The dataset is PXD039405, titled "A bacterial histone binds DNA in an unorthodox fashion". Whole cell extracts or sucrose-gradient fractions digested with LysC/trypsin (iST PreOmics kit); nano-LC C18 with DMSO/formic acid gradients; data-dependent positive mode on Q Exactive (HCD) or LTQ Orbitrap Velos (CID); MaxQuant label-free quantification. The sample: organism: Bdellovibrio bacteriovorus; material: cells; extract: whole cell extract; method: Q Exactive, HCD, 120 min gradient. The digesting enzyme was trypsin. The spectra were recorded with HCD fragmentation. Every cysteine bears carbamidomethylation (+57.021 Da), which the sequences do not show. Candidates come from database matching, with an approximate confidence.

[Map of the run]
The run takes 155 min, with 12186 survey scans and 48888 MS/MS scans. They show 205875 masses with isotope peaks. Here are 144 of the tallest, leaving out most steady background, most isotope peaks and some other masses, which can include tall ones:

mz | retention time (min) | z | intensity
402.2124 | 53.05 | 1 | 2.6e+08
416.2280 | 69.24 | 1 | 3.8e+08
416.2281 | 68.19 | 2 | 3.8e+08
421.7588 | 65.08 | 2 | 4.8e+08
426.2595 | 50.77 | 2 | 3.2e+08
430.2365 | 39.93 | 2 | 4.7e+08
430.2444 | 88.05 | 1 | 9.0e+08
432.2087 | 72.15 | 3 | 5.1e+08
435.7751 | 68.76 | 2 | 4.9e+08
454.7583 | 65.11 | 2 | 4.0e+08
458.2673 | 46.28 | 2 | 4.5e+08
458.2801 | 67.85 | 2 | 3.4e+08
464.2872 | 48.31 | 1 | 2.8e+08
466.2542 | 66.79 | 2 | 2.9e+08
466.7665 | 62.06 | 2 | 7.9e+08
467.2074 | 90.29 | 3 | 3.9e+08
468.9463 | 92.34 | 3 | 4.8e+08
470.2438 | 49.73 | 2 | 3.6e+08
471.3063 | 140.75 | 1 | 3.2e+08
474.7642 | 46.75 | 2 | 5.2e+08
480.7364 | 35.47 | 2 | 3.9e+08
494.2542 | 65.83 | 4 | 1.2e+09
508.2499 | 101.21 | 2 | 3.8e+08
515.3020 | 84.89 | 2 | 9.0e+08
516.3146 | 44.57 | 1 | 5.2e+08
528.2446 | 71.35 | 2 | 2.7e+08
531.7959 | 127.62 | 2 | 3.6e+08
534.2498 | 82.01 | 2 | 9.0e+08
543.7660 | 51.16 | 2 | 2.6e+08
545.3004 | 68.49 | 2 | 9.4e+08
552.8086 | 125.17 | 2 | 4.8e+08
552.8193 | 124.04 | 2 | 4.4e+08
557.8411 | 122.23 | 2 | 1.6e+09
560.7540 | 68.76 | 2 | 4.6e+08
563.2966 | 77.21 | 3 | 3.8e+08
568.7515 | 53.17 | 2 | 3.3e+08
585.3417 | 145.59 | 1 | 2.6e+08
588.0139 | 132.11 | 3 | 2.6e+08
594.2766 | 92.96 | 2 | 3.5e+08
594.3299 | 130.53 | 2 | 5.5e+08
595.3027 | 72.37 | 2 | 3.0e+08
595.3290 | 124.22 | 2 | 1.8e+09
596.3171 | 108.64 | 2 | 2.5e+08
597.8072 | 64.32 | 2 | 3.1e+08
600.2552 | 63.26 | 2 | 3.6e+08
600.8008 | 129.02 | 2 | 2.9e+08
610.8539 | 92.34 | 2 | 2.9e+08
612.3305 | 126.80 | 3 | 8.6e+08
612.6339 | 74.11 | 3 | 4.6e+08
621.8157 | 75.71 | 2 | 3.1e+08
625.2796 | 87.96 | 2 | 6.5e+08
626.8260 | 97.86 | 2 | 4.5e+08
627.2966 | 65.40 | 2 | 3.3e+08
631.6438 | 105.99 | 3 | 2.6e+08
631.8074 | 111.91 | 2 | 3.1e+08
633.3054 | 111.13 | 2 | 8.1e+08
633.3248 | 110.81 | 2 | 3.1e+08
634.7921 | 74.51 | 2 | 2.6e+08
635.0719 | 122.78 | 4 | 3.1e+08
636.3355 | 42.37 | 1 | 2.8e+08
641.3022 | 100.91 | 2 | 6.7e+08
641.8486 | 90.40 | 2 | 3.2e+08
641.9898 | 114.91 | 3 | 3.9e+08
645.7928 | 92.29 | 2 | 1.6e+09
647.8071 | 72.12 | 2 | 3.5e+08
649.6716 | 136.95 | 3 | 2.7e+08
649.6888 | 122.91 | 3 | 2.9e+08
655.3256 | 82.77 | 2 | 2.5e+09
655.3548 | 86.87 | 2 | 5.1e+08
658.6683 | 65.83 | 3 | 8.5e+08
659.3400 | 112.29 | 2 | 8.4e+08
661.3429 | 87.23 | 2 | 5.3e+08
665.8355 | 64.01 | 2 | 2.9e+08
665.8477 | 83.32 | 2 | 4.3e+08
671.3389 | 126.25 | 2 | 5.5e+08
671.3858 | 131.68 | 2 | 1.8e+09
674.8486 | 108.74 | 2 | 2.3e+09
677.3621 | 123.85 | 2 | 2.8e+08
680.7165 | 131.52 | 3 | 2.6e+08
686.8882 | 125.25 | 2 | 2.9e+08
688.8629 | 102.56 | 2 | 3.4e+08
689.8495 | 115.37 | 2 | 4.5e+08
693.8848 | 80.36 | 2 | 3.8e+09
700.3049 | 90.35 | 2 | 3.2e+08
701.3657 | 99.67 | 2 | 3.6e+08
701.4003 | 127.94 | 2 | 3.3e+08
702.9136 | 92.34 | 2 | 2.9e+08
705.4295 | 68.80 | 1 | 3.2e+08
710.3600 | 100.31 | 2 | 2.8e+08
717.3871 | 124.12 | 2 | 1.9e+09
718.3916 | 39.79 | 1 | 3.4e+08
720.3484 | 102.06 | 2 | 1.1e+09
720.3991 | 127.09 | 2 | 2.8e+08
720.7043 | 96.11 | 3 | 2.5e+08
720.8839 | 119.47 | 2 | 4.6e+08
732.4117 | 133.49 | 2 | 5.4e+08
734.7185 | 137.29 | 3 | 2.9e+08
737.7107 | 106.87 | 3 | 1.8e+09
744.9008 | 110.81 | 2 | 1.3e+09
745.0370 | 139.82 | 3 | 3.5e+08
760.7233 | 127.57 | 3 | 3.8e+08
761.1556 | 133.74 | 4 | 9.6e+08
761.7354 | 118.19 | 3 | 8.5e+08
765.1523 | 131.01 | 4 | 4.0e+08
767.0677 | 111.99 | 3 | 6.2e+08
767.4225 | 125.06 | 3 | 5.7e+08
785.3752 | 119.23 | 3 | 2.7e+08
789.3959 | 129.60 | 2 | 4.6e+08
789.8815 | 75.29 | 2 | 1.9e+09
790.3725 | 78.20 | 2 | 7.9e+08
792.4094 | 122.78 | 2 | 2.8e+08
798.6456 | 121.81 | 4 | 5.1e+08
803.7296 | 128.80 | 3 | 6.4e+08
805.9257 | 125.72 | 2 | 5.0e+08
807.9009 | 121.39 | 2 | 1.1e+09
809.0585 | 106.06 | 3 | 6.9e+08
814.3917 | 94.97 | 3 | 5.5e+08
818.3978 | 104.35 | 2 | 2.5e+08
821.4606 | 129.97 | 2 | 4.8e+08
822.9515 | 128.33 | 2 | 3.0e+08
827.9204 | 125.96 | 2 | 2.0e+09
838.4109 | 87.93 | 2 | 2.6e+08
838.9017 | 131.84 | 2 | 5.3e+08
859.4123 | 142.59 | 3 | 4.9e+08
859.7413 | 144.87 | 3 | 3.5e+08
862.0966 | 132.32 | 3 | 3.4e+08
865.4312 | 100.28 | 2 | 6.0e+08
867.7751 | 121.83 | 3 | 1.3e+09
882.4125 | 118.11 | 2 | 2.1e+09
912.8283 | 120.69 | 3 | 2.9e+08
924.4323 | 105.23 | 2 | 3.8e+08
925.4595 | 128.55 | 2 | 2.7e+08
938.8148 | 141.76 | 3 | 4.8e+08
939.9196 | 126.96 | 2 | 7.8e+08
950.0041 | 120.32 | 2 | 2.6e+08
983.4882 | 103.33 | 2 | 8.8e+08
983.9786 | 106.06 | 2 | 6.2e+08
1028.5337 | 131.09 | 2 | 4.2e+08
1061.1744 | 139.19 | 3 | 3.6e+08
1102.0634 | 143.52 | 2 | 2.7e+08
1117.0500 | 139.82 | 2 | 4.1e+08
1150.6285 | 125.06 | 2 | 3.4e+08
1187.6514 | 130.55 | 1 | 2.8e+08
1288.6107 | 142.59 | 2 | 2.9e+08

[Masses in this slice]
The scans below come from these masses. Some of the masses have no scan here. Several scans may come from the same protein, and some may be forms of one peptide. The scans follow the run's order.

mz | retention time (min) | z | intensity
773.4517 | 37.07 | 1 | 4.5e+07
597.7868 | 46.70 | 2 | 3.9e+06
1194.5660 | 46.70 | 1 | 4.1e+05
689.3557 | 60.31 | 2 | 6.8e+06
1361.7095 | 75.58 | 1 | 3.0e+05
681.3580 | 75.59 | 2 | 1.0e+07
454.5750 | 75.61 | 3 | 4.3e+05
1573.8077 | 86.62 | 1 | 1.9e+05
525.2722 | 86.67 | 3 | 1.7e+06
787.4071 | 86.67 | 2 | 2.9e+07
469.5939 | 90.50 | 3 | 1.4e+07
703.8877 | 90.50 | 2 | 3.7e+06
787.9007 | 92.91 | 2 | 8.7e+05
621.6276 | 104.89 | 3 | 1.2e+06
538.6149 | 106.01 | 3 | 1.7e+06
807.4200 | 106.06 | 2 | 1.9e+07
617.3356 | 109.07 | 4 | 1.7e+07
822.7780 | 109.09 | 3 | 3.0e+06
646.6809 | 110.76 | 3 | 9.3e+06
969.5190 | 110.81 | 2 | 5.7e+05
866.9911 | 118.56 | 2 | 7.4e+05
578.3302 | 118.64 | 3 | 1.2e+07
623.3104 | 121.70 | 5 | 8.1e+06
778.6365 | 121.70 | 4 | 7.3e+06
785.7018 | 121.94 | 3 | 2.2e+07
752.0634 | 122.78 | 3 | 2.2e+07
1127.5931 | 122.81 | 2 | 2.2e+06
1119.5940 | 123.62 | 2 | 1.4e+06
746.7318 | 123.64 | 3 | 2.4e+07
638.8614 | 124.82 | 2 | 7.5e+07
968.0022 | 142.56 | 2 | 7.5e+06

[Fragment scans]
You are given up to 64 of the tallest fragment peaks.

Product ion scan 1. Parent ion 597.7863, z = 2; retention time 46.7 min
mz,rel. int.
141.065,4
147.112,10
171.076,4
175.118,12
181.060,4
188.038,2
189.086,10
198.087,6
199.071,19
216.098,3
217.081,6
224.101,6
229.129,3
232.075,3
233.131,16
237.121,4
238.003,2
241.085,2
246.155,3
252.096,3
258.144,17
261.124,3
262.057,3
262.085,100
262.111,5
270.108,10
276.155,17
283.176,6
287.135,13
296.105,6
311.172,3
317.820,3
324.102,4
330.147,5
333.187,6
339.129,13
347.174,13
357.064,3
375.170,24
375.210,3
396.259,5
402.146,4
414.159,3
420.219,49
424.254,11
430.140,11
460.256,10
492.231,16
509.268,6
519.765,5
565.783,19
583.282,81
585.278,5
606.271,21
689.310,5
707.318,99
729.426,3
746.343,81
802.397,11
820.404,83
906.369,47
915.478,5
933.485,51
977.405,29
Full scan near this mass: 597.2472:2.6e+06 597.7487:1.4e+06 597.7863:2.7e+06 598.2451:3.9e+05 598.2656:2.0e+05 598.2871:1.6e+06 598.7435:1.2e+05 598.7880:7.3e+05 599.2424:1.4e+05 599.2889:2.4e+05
Match: GGM[Oxidation]ILTNSEEK [very high, 99%]
Ions assigned:
| m/z | ion |
|---|---|
| 147.112 | y1 |
| 198.087 | b3-CH4SO |
| 216.098 | int(TN) |
| 233.131 | int(M[Oxidation]I-CO) |
| 258.144 | y2-H2O |
| 261.124 | int(M[Oxidation]I) |
| 262.085 | b3 |
| 276.155 | y2 |
| 311.172 | b4-CH4SO |
| 347.174 | a4 |
| 375.170 | b4 |
| 424.254 | b5-CH4SO |
| 492.231 | y4 |
| 565.783 | precursor-CH4SO^2 |
| 606.271 | y5 |
| 689.310 | y6-H2O |
| 707.318 | y6 |
| 802.397 | y7-H2O |
| 820.404 | y7 |
| 915.478 | y8-H2O |
| 933.485 | y8 |
Looks chimeric with: ESACYYSSAR, charge 2, m/z 597.25; its peaks: y1 175.118, b2 217.081, y2 246.155, y3 333.187, y4 420.219, y5 583.282, y6 746.343, y7 906.369, y8 977.405

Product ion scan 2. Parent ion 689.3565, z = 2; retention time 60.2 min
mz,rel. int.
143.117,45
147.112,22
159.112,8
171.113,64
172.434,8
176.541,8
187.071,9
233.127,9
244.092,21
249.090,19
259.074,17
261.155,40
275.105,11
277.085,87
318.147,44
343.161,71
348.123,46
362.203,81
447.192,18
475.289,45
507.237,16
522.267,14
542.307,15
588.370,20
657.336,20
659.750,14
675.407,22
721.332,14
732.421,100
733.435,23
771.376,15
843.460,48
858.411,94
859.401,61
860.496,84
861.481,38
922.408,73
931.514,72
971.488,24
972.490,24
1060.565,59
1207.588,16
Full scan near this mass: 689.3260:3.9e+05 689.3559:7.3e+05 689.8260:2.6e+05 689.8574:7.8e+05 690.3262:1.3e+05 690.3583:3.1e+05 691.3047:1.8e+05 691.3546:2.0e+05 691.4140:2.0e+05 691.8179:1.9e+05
Match: AVM[Oxidation]EAQGSILTNK [very high, 99%]
Ions assigned:
| m/z | ion |
|---|---|
| 143.117 | a2 |
| 147.112 | y1 |
| 171.113 | b2 |
| 249.090 | int(M[Oxidation]E-CO) |
| 259.074 | int(M[Oxidation]E-H2O) |
| 261.155 | y2 |
| 277.085 | int(M[Oxidation]E) |
| 318.147 | b3 |
| 348.123 | int(M[Oxidation]EA) |
| 362.203 | y3 |
| 447.192 | b4 |
| 475.289 | y4 |
| 522.267 | y10-NH3^2 |
| 588.370 | y5 |
| 675.407 | y6 |
| 732.421 | y7 |
| 843.460 | y8-NH3 |
| 860.496 | y8 |
| 931.514 | y9 |
| 1060.565 | y10 |
| 1207.588 | y11 |

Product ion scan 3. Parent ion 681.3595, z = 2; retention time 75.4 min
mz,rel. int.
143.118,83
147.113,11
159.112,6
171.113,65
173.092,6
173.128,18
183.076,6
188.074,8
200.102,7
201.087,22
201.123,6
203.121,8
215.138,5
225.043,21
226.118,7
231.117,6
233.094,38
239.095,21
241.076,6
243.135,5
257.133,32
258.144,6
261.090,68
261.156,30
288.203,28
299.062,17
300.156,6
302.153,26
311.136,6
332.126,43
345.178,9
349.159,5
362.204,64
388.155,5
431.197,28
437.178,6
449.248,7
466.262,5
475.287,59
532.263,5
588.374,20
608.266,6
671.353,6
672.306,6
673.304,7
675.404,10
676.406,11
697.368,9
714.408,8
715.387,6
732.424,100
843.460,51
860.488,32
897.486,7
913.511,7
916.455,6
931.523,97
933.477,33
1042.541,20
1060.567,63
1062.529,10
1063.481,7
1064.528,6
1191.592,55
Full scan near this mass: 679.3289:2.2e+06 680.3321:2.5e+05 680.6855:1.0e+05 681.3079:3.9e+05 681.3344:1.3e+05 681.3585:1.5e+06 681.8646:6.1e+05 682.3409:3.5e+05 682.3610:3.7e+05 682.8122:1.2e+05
Against scan 2, this peptide measures about 15.99 Da lighter. Shared peaks include that scan's y3, y4, y5, y6, y7, y8, y9 and y10. Shifted by that mass: scan 2's b3 to 302.153, b4 to 431.197.
Match: AVMEAQGSILTNK [very high, 99%]
Ions assigned:
| m/z | ion |
|---|---|
| 143.118 | a2 |
| 147.113 | y1 |
| 171.113 | b2 |
| 173.092 | int(EA-CO) |
| 173.128 | int(SI-CO) |
| 183.076 | int(EA-H2O) |
| 200.102 | int(AQ) |
| 201.087 | int(EA) |
| 201.123 | int(SI) |
| 203.121 | int(VM-CO) |
| 215.138 | int(LT) |
| 231.117 | int(VM) |
| 233.094 | int(ME-CO) |
| 258.144 | int(GSI) |
| 261.090 | int(ME) |
| 261.156 | y2 |
| 302.153 | b3 |
| 332.126 | int(MEA) |
| 345.178 | y3-NH3 |
| 362.204 | y3 |
| 431.197 | b4 |
| 466.262 | y9^2 |
| 475.287 | y4 |
| 588.374 | y5 |
| 675.404 | y6 |
| 714.408 | y7-H2O |
| 732.424 | y7 |
| 843.460 | y8-NH3 |
| 860.488 | y8 |
| 913.511 | y9-H2O |
| 931.523 | y9 |
| 1060.567 | y10 |

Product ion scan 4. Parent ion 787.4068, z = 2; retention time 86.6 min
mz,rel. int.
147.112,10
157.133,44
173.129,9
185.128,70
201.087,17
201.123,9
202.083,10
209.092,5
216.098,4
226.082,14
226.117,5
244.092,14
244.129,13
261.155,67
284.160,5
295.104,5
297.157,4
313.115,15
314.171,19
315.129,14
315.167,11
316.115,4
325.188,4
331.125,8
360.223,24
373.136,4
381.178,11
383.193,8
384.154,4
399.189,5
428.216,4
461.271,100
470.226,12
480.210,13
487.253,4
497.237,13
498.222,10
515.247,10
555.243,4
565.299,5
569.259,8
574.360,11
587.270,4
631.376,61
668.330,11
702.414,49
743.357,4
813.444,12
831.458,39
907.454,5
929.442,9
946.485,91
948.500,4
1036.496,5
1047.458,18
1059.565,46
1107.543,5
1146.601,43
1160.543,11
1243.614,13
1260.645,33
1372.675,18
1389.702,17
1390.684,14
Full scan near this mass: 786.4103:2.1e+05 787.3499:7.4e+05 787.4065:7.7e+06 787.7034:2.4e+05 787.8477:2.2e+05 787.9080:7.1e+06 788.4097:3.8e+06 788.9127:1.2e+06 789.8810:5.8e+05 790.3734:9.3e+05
Match: LAENSLDEAGITVNK [very high, 99%]
Ions assigned:
| m/z | ion |
|---|---|
| 147.112 | y1 |
| 157.133 | a2 |
| 173.129 | int(SL-CO) |
| 185.128 | b2 |
| 201.087 | int(AE) |
| 201.123 | int(SL) |
| 202.083 | int(NS) |
| 216.098 | int(EN-CO) |
| 226.082 | int(EN-H2O) |
| 244.092 | int(EN) |
| 244.129 | y2-NH3 |
| 261.155 | y2 |
| 297.157 | int(NSL-H2O) |
| 313.115 | int(ENS-H2O) |
| 314.171 | b3 |
| 315.129 | int(AEN) |
| 315.167 | int(NSL) |
| 316.115 | int(DEA) |
| 331.125 | int(ENS) |
| 360.223 | y3 |
| 373.136 | int(DEAG) |
| 428.216 | b4 |
| 461.271 | y4 |
| 487.253 | a5 |
| 497.237 | b5-H2O |
| 498.222 | b5-NH3 |
| 515.247 | b5 |
| 574.360 | y5 |
| 631.376 | y6 |
| 702.414 | y7 |
| 743.357 | b7 |
| 813.444 | y8-H2O |
| 831.458 | y8 |
| 946.485 | y9 |
| 1059.565 | y10 |
| 1146.601 | y11 |
| 1243.614 | y12-NH3 |
| 1260.645 | y12 |

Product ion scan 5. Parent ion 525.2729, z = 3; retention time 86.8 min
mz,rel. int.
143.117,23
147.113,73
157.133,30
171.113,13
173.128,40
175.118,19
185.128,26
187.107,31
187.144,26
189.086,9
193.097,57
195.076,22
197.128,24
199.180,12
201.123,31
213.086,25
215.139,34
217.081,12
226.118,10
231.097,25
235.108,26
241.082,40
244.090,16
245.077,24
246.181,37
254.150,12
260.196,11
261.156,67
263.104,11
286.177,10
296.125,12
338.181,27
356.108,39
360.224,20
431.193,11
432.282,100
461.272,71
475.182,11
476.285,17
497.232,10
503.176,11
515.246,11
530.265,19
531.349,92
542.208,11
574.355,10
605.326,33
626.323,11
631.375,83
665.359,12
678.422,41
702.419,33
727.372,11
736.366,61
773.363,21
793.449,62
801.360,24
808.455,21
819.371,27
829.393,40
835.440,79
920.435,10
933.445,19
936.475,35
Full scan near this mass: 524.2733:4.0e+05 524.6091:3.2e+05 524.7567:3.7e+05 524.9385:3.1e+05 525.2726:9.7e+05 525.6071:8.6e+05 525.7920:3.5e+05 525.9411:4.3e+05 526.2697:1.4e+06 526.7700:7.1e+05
Same neutral mass as scan 4, at another charge and at about the same time. The peaks in common include that scan's b5, y1, y2, y3, y4, y5, y6 and y7.
Match: LAENSLDEAGITVNK [very high, 99%]
Ions assigned:
| m/z | ion |
|---|---|
| 147.113 | y1 |
| 157.133 | a2 |
| 185.128 | b2 |
| 261.156 | y2 |
| 286.177 | a3 |
| 360.224 | y3 |
| 461.272 | y4 |
| 497.232 | b5-H2O |
| 515.246 | b5 |
| 574.355 | y5 |
| 631.375 | y6 |
| 702.419 | y7 |

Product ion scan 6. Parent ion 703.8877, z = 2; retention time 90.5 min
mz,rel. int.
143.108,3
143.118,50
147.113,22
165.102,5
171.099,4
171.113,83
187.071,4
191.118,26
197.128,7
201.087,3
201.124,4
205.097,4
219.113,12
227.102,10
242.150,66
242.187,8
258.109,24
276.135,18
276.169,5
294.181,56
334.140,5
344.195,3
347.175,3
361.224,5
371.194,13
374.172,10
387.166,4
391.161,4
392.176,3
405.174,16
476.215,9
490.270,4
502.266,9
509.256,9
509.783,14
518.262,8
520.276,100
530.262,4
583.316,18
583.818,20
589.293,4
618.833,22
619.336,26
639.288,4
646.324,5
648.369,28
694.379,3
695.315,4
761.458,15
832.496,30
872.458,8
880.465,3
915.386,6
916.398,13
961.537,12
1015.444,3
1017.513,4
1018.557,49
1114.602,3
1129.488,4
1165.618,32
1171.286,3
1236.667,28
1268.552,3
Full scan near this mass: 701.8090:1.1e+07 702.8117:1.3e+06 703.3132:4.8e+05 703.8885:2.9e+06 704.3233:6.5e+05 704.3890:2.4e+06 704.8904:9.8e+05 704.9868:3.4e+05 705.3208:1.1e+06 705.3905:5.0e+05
Match: AVAFGEALKPEFK [very high, 99%]
Ions assigned:
| m/z | ion |
|---|---|
| 143.118 | a2 |
| 147.113 | y1 |
| 171.113 | b2 |
| 187.071 | int(GE) |
| 191.118 | int(AF-CO) |
| 201.087 | int(EA) |
| 205.097 | int(FG) |
| 219.113 | int(AF) |
| 227.102 | int(PE) |
| 242.150 | b3 |
| 242.187 | int(LK) |
| 258.109 | int(GEA) |
| 276.135 | int(AFG) |
| 276.169 | y2-H2O |
| 294.181 | y2 |
| 334.140 | int(FGE) |
| 371.194 | int(GEAL) |
| 374.172 | int(PEF) |
| 405.174 | int(AFGE) |
| 502.266 | y4-H2O |
| 509.783 | y9^2 |
| 520.276 | y4 |
| 583.316 | y10^2 |
| 583.818 | y10^2 isotope |
| 618.833 | y11^2 |
| 619.336 | y11^2 isotope |
| 646.324 | b7 |
| 648.369 | y5 |
| 761.458 | y6 |
| 832.496 | y7 |
| 961.537 | y8 |
| 1018.557 | y9 |
| 1165.618 | y10 |
| 1236.667 | y11 |

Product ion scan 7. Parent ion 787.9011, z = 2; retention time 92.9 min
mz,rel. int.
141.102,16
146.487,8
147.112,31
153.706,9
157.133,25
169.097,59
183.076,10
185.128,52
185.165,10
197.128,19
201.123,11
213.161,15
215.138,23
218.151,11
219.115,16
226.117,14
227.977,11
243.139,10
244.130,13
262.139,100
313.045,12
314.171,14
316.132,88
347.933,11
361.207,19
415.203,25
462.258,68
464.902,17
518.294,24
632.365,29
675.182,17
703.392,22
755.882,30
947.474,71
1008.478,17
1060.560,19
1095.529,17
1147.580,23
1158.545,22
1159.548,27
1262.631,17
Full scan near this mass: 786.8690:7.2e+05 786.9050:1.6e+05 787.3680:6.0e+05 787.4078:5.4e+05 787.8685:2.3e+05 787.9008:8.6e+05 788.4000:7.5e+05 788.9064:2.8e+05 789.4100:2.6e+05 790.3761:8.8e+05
Compared with scan 4, the neutral mass is about 0.99 Da heavier. The peaks in common include scan 4's b2, b3 and y1. Moved by the same mass: scan 4's y2 to 262.139, y3 to 361.207, y4 to 462.258, y6 to 632.365, y7 to 703.392.
Match: LAENSLDEAGITVN[Deamidated]K [very high, 99%]
Ions assigned:
| m/z | ion |
|---|---|
| 147.112 | y1 |
| 157.133 | a2 |
| 185.128 | b2 |
| 197.128 | int(IT-H2O) |
| 201.123 | int(SL) |
| 215.138 | int(IT) |
| 244.130 | y2-H2O |
| 262.139 | y2 |
| 314.171 | b3 |
| 361.207 | y3 |
| 462.258 | y4 |
| 632.365 | y6 |
| 703.392 | y7 |
| 947.474 | y9 |
| 1060.560 | y10 |
| 1095.529 | b11-H2O |
| 1147.580 | y11 |

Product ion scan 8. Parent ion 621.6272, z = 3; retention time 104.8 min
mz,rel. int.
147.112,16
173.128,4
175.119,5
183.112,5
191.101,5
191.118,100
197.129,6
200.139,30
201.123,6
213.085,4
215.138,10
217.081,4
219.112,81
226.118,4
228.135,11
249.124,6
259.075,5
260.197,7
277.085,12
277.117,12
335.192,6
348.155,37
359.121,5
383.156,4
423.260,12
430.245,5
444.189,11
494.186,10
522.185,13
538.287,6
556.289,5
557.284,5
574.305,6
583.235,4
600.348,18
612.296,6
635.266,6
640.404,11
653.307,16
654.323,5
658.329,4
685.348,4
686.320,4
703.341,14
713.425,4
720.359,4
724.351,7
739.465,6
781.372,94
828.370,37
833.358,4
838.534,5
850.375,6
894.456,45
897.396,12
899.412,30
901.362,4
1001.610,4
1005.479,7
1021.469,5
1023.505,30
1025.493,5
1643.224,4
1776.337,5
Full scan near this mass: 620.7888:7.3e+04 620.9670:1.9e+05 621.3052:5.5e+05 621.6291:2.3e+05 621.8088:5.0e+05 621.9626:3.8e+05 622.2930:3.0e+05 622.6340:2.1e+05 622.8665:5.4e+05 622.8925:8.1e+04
Match: QQFGLEM[Oxidation]IASENYTSK selected as M+1 [very high, 99%]
Ions assigned:
| m/z | ion |
|---|---|
| 147.112 | y1 |
| 335.192 | y3 |
| 444.189 | b4-NH3 |
| 556.289 | b5-H2O |
| 574.305 | b5 |
| 612.296 | y5 |
| 686.320 | b6-NH3 |
| 703.341 | b6 |
| 828.370 | y7 |
| 833.358 | b7-NH3 |
| 850.375 | b7 |
| 899.412 | y8 |

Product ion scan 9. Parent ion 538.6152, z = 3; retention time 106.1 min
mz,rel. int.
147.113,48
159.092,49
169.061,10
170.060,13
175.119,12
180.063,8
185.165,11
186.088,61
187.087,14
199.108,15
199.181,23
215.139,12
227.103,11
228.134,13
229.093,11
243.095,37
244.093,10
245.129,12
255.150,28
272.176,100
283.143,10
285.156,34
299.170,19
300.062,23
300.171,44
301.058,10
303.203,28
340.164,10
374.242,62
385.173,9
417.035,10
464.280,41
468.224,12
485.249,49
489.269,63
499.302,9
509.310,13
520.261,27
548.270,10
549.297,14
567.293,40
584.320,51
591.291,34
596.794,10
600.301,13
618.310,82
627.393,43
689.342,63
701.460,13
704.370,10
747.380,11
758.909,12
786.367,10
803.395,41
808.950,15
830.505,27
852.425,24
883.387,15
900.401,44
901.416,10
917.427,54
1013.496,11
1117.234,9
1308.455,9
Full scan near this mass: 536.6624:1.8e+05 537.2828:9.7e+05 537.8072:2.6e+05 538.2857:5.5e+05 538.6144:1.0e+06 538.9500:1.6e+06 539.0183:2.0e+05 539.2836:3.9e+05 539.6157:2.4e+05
Match: WIGQVLNNAEDAGVK [very high, 99%]
Ions assigned:
| m/z | ion |
|---|---|
| 147.113 | y1 |
| 159.092 | immonium W |
| 186.088 | int(GQ) |
| 228.134 | int(QV) |
| 229.093 | int(NN) |
| 244.093 | int(DAG) |
| 272.176 | a2 |
| 285.156 | int(GQV) |
| 299.170 | int(IGQ) |
| 300.171 | b2 |
| 303.203 | y3 |
| 374.242 | y4 |
| 468.224 | b4-NH3 |
| 485.249 | b4 |
| 489.269 | y5 |
| 567.293 | b5-NH3 |
| 584.320 | b5 |
| 600.301 | y6-H2O |
| 618.310 | y6 |
| 689.342 | y7 |
| 786.367 | y8-NH3 |
| 803.395 | y8 |
| 900.401 | y9-NH3 |
| 917.427 | y9 |
| 1013.496 | y10-NH3 |

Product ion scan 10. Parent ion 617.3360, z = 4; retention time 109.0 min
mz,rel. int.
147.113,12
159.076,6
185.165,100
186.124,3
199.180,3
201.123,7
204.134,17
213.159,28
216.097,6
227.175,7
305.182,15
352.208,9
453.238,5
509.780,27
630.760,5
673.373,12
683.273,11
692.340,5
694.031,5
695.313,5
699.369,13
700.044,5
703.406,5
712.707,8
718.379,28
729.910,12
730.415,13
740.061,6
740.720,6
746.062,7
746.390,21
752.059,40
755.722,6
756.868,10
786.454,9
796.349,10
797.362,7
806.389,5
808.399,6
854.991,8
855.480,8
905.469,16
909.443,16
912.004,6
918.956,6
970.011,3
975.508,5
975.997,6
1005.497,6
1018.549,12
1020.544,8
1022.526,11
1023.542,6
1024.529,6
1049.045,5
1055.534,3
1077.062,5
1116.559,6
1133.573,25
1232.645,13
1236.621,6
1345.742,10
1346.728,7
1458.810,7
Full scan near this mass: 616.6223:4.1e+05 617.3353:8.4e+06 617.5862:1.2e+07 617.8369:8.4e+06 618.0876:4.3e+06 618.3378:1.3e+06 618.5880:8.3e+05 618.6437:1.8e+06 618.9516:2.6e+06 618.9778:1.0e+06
Match: LVTGGTDNHLILVDLSDREITGK [very high, 99%]
Ions assigned:
| m/z | ion |
|---|---|
| 147.113 | y1 |
| 159.076 | int(TG) |
| 185.165 | a2 |
| 186.124 | y2-H2O |
| 199.180 | int(LI-CO) |
| 201.123 | y4-NH3^2 |
| 204.134 | y2 |
| 213.159 | b2 |
| 216.097 | int(TGG) |
| 227.175 | int(LI) |
| 305.182 | y3 |
| 352.208 | y6^2 |
| 453.238 | y8^2 |
| 509.780 | y9^2 |
| 673.373 | y12^2 |
| 699.369 | y19^3 |
| 703.406 | y6 |
| 718.379 | y20^3 |
| 729.910 | y13^2 |
| 730.415 | y13^2 isotope |
| 752.059 | y21^3 |
| 786.454 | y14^2 |
| 905.469 | y8 |
| 912.004 | y16^2 |
| 1018.549 | y9 |
| 1077.062 | y20^2 |
| 1116.559 | y10-NH3 |
| 1133.573 | y10 |
| 1232.645 | y11 |
| 1345.742 | y12 |
| 1458.810 | y13 |

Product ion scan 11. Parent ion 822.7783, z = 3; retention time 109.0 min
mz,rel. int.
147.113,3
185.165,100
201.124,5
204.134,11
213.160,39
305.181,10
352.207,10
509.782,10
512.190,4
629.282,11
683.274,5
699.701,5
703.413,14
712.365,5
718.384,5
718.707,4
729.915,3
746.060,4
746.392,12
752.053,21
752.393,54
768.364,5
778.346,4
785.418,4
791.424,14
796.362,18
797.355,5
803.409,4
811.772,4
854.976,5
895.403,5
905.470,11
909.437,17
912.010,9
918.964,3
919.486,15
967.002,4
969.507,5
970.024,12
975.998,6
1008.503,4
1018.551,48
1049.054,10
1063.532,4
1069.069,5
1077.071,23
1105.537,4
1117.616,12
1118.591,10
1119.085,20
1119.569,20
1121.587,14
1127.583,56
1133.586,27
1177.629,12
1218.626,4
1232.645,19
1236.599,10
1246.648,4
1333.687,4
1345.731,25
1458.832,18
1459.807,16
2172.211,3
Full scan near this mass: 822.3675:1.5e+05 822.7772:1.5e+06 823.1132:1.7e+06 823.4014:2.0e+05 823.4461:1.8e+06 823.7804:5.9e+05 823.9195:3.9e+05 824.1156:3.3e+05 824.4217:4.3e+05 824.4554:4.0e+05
The same neutral mass as scan 10, at another charge and at about the same time. The peaks in common include scan 10's y9^2, y10, y11, y12, y13, y13^2, y16^2 and y20^2.
Match: LVTGGTDNHLILVDLSDREITGK [very high, 99%]
Ions assigned:
| m/z | ion |
|---|---|
| 147.113 | y1 |
| 185.165 | a2 |
| 201.124 | y4-NH3^2 |
| 204.134 | y2 |
| 213.160 | b2 |
| 305.181 | y3 |
| 352.207 | y6^2 |
| 509.782 | y9^2 |
| 703.413 | y6 |
| 729.915 | y13^2 |
| 854.976 | y15^2 |
| 905.470 | y8 |
| 912.010 | y16^2 |
| 969.507 | y17^2 |
| 1008.503 | b10 |
| 1018.551 | y9 |
| 1077.071 | y20^2 |
| 1118.591 | y21-H2O^2 |
| 1119.085 | y21-NH3^2 |
| 1121.587 | b11 |
| 1127.583 | y21^2 |
| 1133.586 | y10 |
| 1232.645 | y11 |
| 1345.731 | y12 |
| 1458.832 | y13 |

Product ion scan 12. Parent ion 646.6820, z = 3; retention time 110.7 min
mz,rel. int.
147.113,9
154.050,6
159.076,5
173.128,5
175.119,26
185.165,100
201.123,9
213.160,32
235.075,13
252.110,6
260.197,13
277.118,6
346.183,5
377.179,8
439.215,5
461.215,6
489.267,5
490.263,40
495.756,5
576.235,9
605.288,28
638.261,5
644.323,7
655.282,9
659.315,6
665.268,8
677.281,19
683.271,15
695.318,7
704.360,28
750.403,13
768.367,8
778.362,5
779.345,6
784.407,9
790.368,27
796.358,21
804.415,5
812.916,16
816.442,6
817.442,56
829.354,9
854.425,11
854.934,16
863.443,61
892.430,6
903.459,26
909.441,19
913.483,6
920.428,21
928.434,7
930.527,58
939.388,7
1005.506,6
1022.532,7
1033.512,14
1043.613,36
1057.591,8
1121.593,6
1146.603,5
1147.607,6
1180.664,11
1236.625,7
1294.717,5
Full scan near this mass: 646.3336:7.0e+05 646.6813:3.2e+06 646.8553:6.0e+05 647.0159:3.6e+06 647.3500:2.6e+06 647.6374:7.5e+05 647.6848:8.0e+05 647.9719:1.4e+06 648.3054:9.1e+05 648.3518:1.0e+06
Compared with scan 11, this peptide measures about 528.29 Da lighter. Recurring here: scan 11's b2 and b11. Shifted by that mass: scan 11's y6 to 175.119 (y1 here), y8 to 377.179 (y3 here), y9 to 490.263 (y4 here), y10 to 605.288 (y5 here), y11 to 704.360 (y6 here).
Match: LVTGGTDNHLILVDLSDR [very high, 99%]
Ions assigned:
| m/z | ion |
|---|---|
| 159.076 | int(TG) |
| 173.128 | int(VT-CO) |
| 175.119 | y1 |
| 185.165 | a2 |
| 201.123 | int(VT) |
| 213.160 | b2 |
| 252.110 | int(NH) |
| 377.179 | y3 |
| 439.215 | b9-H2O^2 |
| 490.263 | y4 |
| 495.756 | b10-H2O^2 |
| 605.288 | y5 |
| 644.323 | b7 |
| 704.360 | y6 |
| 784.407 | y14^2 |
| 804.415 | y15-NH3^2 |
| 812.916 | y15^2 |
| 816.442 | b16-NH3^2 |
| 817.442 | y7 |
| 854.934 | y16-NH3^2 |
| 863.443 | y16^2 |
| 930.527 | y8 |
| 1043.613 | y9 |
| 1121.593 | b11 |
| 1180.664 | y10 |
| 1294.717 | y11 |
Looks chimeric with: YSEPSFNNVIITDDNGR, charge 3, m/z 647.64; its peaks: y3 346.183, y5 576.235, y6 677.281, y7 790.368, y8 903.459, b8 939.388

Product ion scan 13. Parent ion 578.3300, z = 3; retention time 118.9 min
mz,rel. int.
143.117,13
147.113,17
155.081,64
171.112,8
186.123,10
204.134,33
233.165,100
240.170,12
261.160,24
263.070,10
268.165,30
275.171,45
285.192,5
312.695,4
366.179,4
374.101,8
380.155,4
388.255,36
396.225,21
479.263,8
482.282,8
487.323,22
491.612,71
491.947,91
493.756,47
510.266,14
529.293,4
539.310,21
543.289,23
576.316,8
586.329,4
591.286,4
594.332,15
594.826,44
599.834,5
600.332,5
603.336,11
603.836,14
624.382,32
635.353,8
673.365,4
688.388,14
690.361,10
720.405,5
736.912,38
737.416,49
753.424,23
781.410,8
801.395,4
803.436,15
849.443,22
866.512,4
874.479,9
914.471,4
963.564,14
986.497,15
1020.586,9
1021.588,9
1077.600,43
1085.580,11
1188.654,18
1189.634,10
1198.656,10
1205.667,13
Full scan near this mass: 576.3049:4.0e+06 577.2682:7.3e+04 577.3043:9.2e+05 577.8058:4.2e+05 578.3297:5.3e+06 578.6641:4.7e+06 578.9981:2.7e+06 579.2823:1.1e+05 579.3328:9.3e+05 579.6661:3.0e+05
Match: IFPGIQGGPLEHVIAGK [very high, 99%]
Ions assigned:
| m/z | ion |
|---|---|
| 143.117 | int(GI-CO) |
| 147.113 | y1 |
| 155.081 | int(PG) |
| 171.112 | int(GI) |
| 186.123 | y2-H2O |
| 204.134 | y2 |
| 233.165 | a2 |
| 261.160 | b2 |
| 268.165 | int(PGI) |
| 275.171 | y3 |
| 312.695 | y6^2 |
| 366.179 | int(EHV) |
| 388.255 | y4 |
| 396.225 | int(PGIQ) |
| 479.263 | int(LEHV) |
| 482.282 | y9^2 |
| 487.323 | y5 |
| 491.612 | y15^3 |
| 491.947 | y15^3 isotope |
| 510.266 | int(PGIQGG) |
| 539.310 | y11^2 |
| 576.316 | int(PLEHV) |
| 594.332 | y12-H2O^2 |
| 594.826 | y12-NH3^2 |
| 603.336 | y12^2 |
| 603.836 | y12^2 isotope |
| 624.382 | y6 |
| 673.365 | b13^2 |
| 688.388 | y14^2 |
| 736.912 | y15^2 |
| 737.416 | y15^2 isotope |
| 753.424 | y7 |
| 866.512 | y8 |
| 963.564 | y9 |
| 1020.586 | y10 |
| 1021.588 | y10 isotope |
| 1077.600 | y11 |
| 1205.667 | y12 |

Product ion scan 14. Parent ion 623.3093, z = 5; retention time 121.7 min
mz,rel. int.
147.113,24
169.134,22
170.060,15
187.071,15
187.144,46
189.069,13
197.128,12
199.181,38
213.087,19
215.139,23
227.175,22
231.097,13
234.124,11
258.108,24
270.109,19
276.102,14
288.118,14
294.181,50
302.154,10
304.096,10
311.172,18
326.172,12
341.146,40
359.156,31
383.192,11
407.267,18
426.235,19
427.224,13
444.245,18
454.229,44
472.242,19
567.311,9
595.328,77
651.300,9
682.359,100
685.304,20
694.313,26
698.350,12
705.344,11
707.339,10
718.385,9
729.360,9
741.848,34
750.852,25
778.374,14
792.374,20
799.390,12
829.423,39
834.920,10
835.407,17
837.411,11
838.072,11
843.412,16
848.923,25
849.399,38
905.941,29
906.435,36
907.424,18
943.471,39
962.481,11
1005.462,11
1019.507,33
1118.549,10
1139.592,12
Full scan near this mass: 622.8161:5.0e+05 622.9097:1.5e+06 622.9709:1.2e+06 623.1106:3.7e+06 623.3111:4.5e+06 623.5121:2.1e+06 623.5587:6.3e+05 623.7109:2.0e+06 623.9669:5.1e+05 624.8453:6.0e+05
Match: AGDTILGM[Oxidation]DLSHGGHLTHGSPVNFSGMLFK [high, 90%]
Ions assigned:
| m/z | ion |
|---|---|
| 147.113 | y1 |
| 276.102 | int(SGM) |
| 294.181 | y2 |
| 302.154 | int(GML) |
| 311.172 | int(PVN) |
| 407.267 | y3 |
| 472.242 | y8^2 |
| 595.328 | y5 |
| 682.359 | y6 |
| 829.423 | y7 |
| 906.435 | b18-H2O^2 |
| 943.471 | y8 |
| 1139.592 | y10 |

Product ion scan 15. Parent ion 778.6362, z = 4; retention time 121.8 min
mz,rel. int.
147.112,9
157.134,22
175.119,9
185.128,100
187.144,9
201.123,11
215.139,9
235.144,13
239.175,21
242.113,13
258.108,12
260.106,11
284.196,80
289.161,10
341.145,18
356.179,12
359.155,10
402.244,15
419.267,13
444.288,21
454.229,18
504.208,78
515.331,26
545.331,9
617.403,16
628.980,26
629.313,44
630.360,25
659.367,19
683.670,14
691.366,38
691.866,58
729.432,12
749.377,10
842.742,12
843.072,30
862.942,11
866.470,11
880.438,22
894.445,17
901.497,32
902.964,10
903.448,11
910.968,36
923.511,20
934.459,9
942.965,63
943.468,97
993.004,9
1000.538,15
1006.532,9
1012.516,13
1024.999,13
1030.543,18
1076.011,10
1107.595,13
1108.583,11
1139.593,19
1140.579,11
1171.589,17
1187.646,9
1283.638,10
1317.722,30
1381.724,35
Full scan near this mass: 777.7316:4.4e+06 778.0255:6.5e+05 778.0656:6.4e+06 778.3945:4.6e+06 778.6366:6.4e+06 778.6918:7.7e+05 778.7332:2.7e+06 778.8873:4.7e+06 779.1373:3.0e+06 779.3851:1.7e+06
Match: AGETILGMDLSHGGHLTHGSPVNFSGMLFK selected as M+1 [high, 90%]
Ions assigned:
| m/z | ion |
|---|---|
| 147.112 | y1 |
| 242.113 | int(GSP) |
| 258.108 | b3 |
| 284.196 | int(ILG) |
| 341.145 | b4-H2O |
| 359.155 | b4 |
| 454.229 | b5-H2O |
| 628.980 | b19^3 |
| 629.313 | y18^3 |
| 842.742 | y24^3 |
| 843.072 | y24^3 isotope |
| 880.438 | y25^3 |
| 934.459 | y18-H2O^2 |
| 942.965 | b19^2 |
| 943.468 | y8 |
| 1139.593 | y10 |
| 1283.638 | y12 |

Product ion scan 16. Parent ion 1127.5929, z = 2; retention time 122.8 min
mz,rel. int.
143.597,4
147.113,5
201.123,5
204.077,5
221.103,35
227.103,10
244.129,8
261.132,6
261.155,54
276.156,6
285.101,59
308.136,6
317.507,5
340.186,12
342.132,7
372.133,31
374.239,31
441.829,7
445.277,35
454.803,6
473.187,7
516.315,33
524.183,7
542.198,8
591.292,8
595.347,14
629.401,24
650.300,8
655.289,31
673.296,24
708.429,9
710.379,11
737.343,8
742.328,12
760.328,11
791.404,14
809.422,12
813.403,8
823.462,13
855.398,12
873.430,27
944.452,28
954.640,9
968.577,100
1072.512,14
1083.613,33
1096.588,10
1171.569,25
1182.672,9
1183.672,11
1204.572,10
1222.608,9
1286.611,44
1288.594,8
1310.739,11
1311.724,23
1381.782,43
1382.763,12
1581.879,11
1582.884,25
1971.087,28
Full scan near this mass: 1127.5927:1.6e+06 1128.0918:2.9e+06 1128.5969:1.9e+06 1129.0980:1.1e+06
Match: M[Oxidation]HSTSLSLAQVDPEILAAINK [very high, 99%]
Ions assigned:
| m/z | ion |
|---|---|
| 147.113 | y1 |
| 201.123 | int(SL) |
| 221.103 | b2-CH4SO |
| 227.103 | int(PE) |
| 244.129 | y2-NH3 |
| 261.155 | y2 |
| 285.101 | b2 |
| 308.136 | b3-CH4SO |
| 340.186 | int(PEI) |
| 342.132 | int(DPE) |
| 372.133 | b3 |
| 374.239 | y3 |
| 445.277 | y4 |
| 473.187 | b4 |
| 516.315 | y5 |
| 542.198 | b5-H2O |
| 595.347 | int(PEILAA) |
| 629.401 | y6 |
| 655.289 | b6-H2O |
| 673.296 | b6 |
| 742.328 | b7-H2O |
| 760.328 | b7 |
| 809.422 | b8-CH4SO |
| 813.403 | b15^2 |
| 855.398 | b8-H2O |
| 873.430 | b8 |
| 944.452 | b9 |
| 968.577 | y9 |
| 1072.512 | b10 |
| 1083.613 | y10 |
| 1171.569 | b11 |
| 1182.672 | y11 |
| 1183.672 | y11 isotope |
| 1222.608 | b12-CH4SO |
| 1286.611 | b12 |
| 1310.739 | y12 |
| 1381.782 | y13 |
| 1581.879 | y15 |

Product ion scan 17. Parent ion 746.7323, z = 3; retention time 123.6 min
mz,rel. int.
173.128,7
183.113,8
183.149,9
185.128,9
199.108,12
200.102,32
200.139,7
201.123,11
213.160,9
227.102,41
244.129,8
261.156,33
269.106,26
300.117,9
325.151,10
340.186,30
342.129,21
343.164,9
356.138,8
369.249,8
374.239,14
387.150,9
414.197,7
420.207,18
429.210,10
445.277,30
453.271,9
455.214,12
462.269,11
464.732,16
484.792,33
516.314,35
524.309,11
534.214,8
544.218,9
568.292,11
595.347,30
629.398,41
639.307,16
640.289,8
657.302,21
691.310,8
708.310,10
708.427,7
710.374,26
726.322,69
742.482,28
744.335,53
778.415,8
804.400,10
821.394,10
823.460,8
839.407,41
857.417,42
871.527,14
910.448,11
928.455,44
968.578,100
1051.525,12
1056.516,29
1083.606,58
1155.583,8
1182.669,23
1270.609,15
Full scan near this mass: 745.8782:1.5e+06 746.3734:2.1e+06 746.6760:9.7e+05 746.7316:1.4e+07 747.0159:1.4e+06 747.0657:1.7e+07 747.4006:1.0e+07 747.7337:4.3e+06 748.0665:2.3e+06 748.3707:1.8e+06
Relative to scan 16, the neutral mass is about 16.00 Da lighter. The peaks in common include that scan's y2, y3, y4, y5, y6, y9, y10 and y11. Shifted by that mass: that scan's b2 to 269.106, b3 to 356.138, b6 to 657.302, b7 to 744.335, b8 to 857.417.
Match: MHSTSLSLAQVDPEILAAINK [very high, 99%]
Ions assigned:
| m/z | ion |
|---|---|
| 173.128 | int(SL-CO) |
| 183.113 | int(SL-H2O) |
| 185.128 | int(LA) |
| 199.108 | int(PE-CO) |
| 200.102 | int(AQ) |
| 201.123 | int(SL) |
| 227.102 | int(PE) |
| 244.129 | y2-NH3 |
| 261.156 | y2 |
| 269.106 | b2 |
| 340.186 | int(PEI) |
| 342.129 | int(DPE) |
| 356.138 | b3 |
| 369.249 | int(ILAA) |
| 374.239 | y3 |
| 414.197 | int(AQVD) |
| 420.207 | b8-H2O^2 |
| 429.210 | b8^2 |
| 445.277 | y4 |
| 453.271 | int(PEIL) |
| 455.214 | int(DPEI) |
| 464.732 | b9^2 |
| 484.792 | y9^2 |
| 516.314 | y5 |
| 524.309 | int(PEILA) |
| 544.218 | b5 |
| 595.347 | int(PEILAA) |
| 629.398 | y6 |
| 657.302 | b6 |
| 726.322 | b7-H2O |
| 742.482 | y7 |
| 744.335 | b7 |
| 839.407 | b8-H2O |
| 857.417 | b8 |
| 871.527 | y8 |
| 910.448 | b9-H2O |
| 928.455 | b9 |
| 968.578 | y9 |
| 1056.516 | b10 |
| 1083.606 | y10 |
| 1155.583 | b11 |
| 1182.669 | y11 |
| 1270.609 | b12 |

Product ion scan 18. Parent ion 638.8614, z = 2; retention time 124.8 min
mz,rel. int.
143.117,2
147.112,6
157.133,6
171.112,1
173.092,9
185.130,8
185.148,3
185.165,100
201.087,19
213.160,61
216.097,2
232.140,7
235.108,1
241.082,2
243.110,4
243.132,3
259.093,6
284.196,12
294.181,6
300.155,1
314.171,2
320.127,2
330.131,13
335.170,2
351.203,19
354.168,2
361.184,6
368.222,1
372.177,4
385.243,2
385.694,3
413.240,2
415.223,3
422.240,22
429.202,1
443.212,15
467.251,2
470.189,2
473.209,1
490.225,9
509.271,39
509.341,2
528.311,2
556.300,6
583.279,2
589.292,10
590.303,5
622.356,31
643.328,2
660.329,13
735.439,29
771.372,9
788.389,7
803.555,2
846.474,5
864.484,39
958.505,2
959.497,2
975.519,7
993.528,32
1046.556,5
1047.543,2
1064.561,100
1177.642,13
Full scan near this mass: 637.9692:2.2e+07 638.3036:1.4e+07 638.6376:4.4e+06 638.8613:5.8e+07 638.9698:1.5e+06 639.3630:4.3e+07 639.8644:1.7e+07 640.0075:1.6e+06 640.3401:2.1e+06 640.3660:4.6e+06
Match: VLAEELLSAGFK [very high, 99%]
Ions assigned:
| m/z | ion |
|---|---|
| 147.112 | y1 |
| 157.133 | int(LA-CO) |
| 173.092 | int(AE-CO) |
| 185.130 | int(LA) |
| 185.165 | a2 |
| 201.087 | int(AE) |
| 213.160 | b2 |
| 216.097 | int(SAG) |
| 241.082 | int(EE-H2O) |
| 243.132 | int(EL) |
| 259.093 | int(EE) |
| 284.196 | b3 |
| 294.181 | y2 |
| 314.171 | int(LAE) |
| 330.131 | int(AEE) |
| 351.203 | y3 |
| 354.168 | int(EEL-H2O) |
| 368.222 | y7^2 |
| 372.177 | int(EEL) |
| 385.243 | a4 |
| 413.240 | b4 |
| 422.240 | y4 |
| 443.212 | int(LAEE) |
| 509.271 | y5 |
| 622.356 | y6 |
| 735.439 | y7 |
| 846.474 | y8-H2O |
| 864.484 | y8 |
| 975.519 | y9-H2O |
| 993.528 | y9 |
| 1046.556 | y10-H2O |
| 1047.543 | y10-NH3 |
| 1064.561 | y10 |
| 1177.642 | y11 |

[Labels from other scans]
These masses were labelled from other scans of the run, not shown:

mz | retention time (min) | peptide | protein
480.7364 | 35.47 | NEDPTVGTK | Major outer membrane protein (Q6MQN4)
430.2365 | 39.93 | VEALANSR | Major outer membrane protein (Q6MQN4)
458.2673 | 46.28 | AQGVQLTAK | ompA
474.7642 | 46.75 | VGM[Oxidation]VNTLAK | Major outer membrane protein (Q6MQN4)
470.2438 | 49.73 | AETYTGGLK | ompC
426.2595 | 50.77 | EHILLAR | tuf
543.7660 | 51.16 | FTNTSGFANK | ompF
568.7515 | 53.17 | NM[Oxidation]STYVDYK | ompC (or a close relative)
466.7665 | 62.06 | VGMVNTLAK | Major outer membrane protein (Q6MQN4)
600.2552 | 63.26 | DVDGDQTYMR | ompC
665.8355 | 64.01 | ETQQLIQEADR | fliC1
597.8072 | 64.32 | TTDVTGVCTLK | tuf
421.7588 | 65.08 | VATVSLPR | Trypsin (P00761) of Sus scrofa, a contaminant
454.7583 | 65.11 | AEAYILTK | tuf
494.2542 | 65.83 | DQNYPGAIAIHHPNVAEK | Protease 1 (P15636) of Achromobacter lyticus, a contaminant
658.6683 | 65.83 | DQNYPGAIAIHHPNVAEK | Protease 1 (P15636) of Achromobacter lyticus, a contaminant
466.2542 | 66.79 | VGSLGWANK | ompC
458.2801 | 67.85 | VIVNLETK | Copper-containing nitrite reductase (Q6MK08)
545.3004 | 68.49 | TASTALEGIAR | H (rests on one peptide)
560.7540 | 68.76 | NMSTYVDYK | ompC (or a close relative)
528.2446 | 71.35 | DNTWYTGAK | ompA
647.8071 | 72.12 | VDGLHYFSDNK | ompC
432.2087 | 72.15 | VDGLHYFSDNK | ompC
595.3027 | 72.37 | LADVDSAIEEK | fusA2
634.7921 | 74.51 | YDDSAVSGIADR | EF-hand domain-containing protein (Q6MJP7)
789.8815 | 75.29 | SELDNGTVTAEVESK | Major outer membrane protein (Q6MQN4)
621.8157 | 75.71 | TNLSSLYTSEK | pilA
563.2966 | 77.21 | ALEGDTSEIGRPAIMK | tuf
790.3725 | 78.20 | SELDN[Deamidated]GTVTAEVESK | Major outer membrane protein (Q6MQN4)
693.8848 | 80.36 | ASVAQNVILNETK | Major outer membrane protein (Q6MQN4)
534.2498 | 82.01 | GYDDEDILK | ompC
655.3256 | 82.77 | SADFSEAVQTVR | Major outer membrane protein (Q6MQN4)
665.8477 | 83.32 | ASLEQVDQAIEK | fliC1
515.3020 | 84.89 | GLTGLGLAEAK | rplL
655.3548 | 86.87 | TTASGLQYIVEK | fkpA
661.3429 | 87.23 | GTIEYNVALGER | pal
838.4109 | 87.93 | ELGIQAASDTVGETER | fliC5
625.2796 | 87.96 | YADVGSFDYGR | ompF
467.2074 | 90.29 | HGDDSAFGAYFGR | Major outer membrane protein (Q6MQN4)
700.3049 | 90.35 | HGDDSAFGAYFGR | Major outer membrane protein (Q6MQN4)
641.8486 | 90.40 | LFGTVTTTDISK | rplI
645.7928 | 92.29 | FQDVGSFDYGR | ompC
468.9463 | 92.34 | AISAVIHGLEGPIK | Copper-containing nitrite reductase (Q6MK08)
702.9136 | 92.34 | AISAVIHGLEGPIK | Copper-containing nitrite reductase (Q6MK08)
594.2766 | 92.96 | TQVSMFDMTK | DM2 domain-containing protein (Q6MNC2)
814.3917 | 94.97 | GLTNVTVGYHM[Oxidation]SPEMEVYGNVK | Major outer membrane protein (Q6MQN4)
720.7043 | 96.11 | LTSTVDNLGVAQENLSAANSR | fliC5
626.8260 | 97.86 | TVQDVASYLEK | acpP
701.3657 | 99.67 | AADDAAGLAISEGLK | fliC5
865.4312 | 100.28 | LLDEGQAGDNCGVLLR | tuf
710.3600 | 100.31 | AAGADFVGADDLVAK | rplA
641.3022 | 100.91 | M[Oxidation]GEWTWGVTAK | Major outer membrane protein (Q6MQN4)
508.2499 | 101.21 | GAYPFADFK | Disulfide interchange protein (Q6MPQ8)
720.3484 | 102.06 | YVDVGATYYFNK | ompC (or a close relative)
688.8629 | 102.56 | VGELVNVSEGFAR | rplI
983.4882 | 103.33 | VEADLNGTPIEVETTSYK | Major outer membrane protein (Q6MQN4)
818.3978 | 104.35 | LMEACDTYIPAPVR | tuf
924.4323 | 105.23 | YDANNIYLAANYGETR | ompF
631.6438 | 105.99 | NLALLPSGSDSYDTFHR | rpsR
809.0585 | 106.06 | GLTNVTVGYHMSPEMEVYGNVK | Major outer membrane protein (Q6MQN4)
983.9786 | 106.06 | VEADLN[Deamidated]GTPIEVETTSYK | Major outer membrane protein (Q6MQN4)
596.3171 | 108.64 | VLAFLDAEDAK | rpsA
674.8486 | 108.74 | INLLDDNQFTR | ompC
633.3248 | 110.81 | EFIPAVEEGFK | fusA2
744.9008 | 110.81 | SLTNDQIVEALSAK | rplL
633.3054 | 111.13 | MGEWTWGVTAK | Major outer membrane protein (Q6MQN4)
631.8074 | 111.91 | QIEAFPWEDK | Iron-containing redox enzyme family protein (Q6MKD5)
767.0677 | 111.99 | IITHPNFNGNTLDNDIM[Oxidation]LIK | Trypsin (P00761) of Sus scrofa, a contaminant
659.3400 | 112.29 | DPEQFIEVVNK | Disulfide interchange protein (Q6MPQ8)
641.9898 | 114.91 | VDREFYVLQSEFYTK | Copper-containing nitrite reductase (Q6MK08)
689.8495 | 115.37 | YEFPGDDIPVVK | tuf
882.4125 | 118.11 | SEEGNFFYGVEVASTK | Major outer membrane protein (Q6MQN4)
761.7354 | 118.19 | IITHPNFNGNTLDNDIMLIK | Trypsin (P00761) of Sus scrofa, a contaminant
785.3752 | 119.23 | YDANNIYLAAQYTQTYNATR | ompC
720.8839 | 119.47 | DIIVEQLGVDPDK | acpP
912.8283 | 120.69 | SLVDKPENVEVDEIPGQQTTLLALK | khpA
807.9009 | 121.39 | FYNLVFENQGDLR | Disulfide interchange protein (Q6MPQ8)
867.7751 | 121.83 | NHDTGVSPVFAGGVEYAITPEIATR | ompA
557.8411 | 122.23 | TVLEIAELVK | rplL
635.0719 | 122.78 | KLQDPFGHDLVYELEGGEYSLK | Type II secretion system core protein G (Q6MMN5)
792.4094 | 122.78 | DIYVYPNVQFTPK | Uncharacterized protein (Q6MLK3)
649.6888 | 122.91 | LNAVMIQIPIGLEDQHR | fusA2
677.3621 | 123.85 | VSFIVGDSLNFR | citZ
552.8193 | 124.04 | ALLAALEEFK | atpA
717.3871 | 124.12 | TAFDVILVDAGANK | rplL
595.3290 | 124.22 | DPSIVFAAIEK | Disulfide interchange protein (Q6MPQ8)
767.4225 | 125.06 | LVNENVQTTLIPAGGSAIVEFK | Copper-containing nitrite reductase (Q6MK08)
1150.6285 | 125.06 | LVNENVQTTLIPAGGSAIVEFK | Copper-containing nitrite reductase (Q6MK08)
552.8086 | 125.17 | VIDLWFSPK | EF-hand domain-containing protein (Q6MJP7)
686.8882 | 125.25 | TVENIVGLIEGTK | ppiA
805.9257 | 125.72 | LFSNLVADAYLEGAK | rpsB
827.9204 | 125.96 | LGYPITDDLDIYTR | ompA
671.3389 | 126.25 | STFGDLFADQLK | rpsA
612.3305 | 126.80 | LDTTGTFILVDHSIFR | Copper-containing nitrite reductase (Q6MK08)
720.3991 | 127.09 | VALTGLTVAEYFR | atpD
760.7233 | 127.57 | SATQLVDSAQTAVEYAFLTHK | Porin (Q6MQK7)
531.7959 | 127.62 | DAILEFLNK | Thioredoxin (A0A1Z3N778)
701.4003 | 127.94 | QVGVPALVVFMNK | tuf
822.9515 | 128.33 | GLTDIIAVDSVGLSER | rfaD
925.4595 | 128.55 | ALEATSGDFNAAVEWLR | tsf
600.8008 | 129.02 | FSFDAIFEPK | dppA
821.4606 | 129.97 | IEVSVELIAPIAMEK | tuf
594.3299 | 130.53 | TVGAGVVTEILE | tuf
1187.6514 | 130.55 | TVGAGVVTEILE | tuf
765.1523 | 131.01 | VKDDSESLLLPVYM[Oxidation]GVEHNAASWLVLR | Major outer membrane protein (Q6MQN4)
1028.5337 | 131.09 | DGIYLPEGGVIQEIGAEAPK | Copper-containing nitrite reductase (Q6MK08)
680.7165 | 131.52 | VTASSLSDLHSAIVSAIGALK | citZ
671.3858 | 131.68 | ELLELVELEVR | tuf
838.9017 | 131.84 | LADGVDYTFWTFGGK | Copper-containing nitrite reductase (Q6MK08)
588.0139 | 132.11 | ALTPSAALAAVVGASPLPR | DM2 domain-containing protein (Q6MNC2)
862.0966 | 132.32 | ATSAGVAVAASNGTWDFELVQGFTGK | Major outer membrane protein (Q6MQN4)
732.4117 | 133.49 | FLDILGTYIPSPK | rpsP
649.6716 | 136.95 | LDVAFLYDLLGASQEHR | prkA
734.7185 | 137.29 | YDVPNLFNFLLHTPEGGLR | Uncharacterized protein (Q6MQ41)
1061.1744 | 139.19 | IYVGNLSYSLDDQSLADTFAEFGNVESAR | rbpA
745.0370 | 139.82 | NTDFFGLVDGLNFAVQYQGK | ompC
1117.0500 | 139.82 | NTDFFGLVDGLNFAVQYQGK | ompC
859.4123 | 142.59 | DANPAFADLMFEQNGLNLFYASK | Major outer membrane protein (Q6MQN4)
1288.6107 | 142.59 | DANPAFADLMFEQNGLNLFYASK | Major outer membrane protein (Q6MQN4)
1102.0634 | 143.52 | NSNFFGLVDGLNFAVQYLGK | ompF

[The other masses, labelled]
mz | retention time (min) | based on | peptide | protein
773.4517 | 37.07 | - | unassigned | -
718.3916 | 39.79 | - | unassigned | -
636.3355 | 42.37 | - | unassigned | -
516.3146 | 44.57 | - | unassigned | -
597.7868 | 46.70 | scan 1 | GGM[Oxidation]ILTNSEEK | glyA
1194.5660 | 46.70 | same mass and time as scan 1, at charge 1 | GGM[Oxidation]ILTNSEEK | glyA
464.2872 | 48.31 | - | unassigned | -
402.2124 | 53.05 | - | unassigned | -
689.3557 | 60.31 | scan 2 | AVM[Oxidation]EAQGSILTNK | glyA
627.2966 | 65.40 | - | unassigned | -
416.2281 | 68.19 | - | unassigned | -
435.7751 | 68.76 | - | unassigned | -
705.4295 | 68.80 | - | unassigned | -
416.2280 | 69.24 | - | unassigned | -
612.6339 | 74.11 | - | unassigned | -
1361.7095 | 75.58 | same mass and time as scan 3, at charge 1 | AVMEAQGSILTNK | glyA
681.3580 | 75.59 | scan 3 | AVMEAQGSILTNK | glyA
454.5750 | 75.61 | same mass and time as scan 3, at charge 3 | AVMEAQGSILTNK | glyA
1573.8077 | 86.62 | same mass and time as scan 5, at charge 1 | LAENSLDEAGITVNK | glyA
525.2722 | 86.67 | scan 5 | LAENSLDEAGITVNK | glyA
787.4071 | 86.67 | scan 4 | LAENSLDEAGITVNK | glyA
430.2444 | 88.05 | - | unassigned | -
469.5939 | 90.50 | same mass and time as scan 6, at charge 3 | AVAFGEALKPEFK | glyA
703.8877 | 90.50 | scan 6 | AVAFGEALKPEFK | glyA
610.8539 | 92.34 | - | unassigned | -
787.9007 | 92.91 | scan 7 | LAENSLDEAGITVN[Deamidated]K | glyA
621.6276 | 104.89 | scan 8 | QQFGLEM[Oxidation]IASENYTSK selected as M+1 | glyA
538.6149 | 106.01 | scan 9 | WIGQVLNNAEDAGVK | glyA
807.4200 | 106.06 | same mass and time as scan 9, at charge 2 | WIGQVLNNAEDAGVK | glyA
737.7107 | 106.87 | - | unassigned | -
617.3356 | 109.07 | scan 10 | LVTGGTDNHLILVDLSDREITGK | glyA
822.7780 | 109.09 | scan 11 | LVTGGTDNHLILVDLSDREITGK | glyA
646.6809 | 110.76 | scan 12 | LVTGGTDNHLILVDLSDR | glyA
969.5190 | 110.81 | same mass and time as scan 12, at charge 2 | LVTGGTDNHLILVDLSDR | glyA
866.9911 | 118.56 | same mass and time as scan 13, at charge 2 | IFPGIQGGPLEHVIAGK | glyA
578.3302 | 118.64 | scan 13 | IFPGIQGGPLEHVIAGK | glyA
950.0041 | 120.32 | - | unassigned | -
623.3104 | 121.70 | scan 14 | AGDTILGM[Oxidation]DLSHGGHLTHGSPVNFSGMLFK | a variant or close relative of glyA
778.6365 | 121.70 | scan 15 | AGETILGMDLSHGGHLTHGSPVNFSGMLFK selected as M+1 | glyA
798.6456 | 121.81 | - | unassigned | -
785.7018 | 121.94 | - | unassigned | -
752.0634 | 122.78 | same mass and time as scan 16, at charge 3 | M[Oxidation]HSTSLSLAQVDPEILAAINK | glyA
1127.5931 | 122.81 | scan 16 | M[Oxidation]HSTSLSLAQVDPEILAAINK | glyA
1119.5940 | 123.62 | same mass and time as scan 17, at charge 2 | MHSTSLSLAQVDPEILAAINK | glyA
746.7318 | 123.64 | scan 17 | MHSTSLSLAQVDPEILAAINK | glyA
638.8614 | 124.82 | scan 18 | VLAEELLSAGFK | glyA
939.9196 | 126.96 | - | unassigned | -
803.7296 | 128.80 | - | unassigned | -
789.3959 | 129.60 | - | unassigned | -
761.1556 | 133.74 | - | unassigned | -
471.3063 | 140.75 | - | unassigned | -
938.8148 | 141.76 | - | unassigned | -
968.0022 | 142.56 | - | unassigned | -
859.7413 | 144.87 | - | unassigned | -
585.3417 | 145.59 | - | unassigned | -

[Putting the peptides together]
- Scans 1, 2, 3, 4, 5, 6, 7, 8, 9, 10, 11, 12, 13, 14, 15, 16, 17 and 18: 13 peptides of Serine hydroxymethyltransferase (glyA, Q6MLK1) or of its close relatives.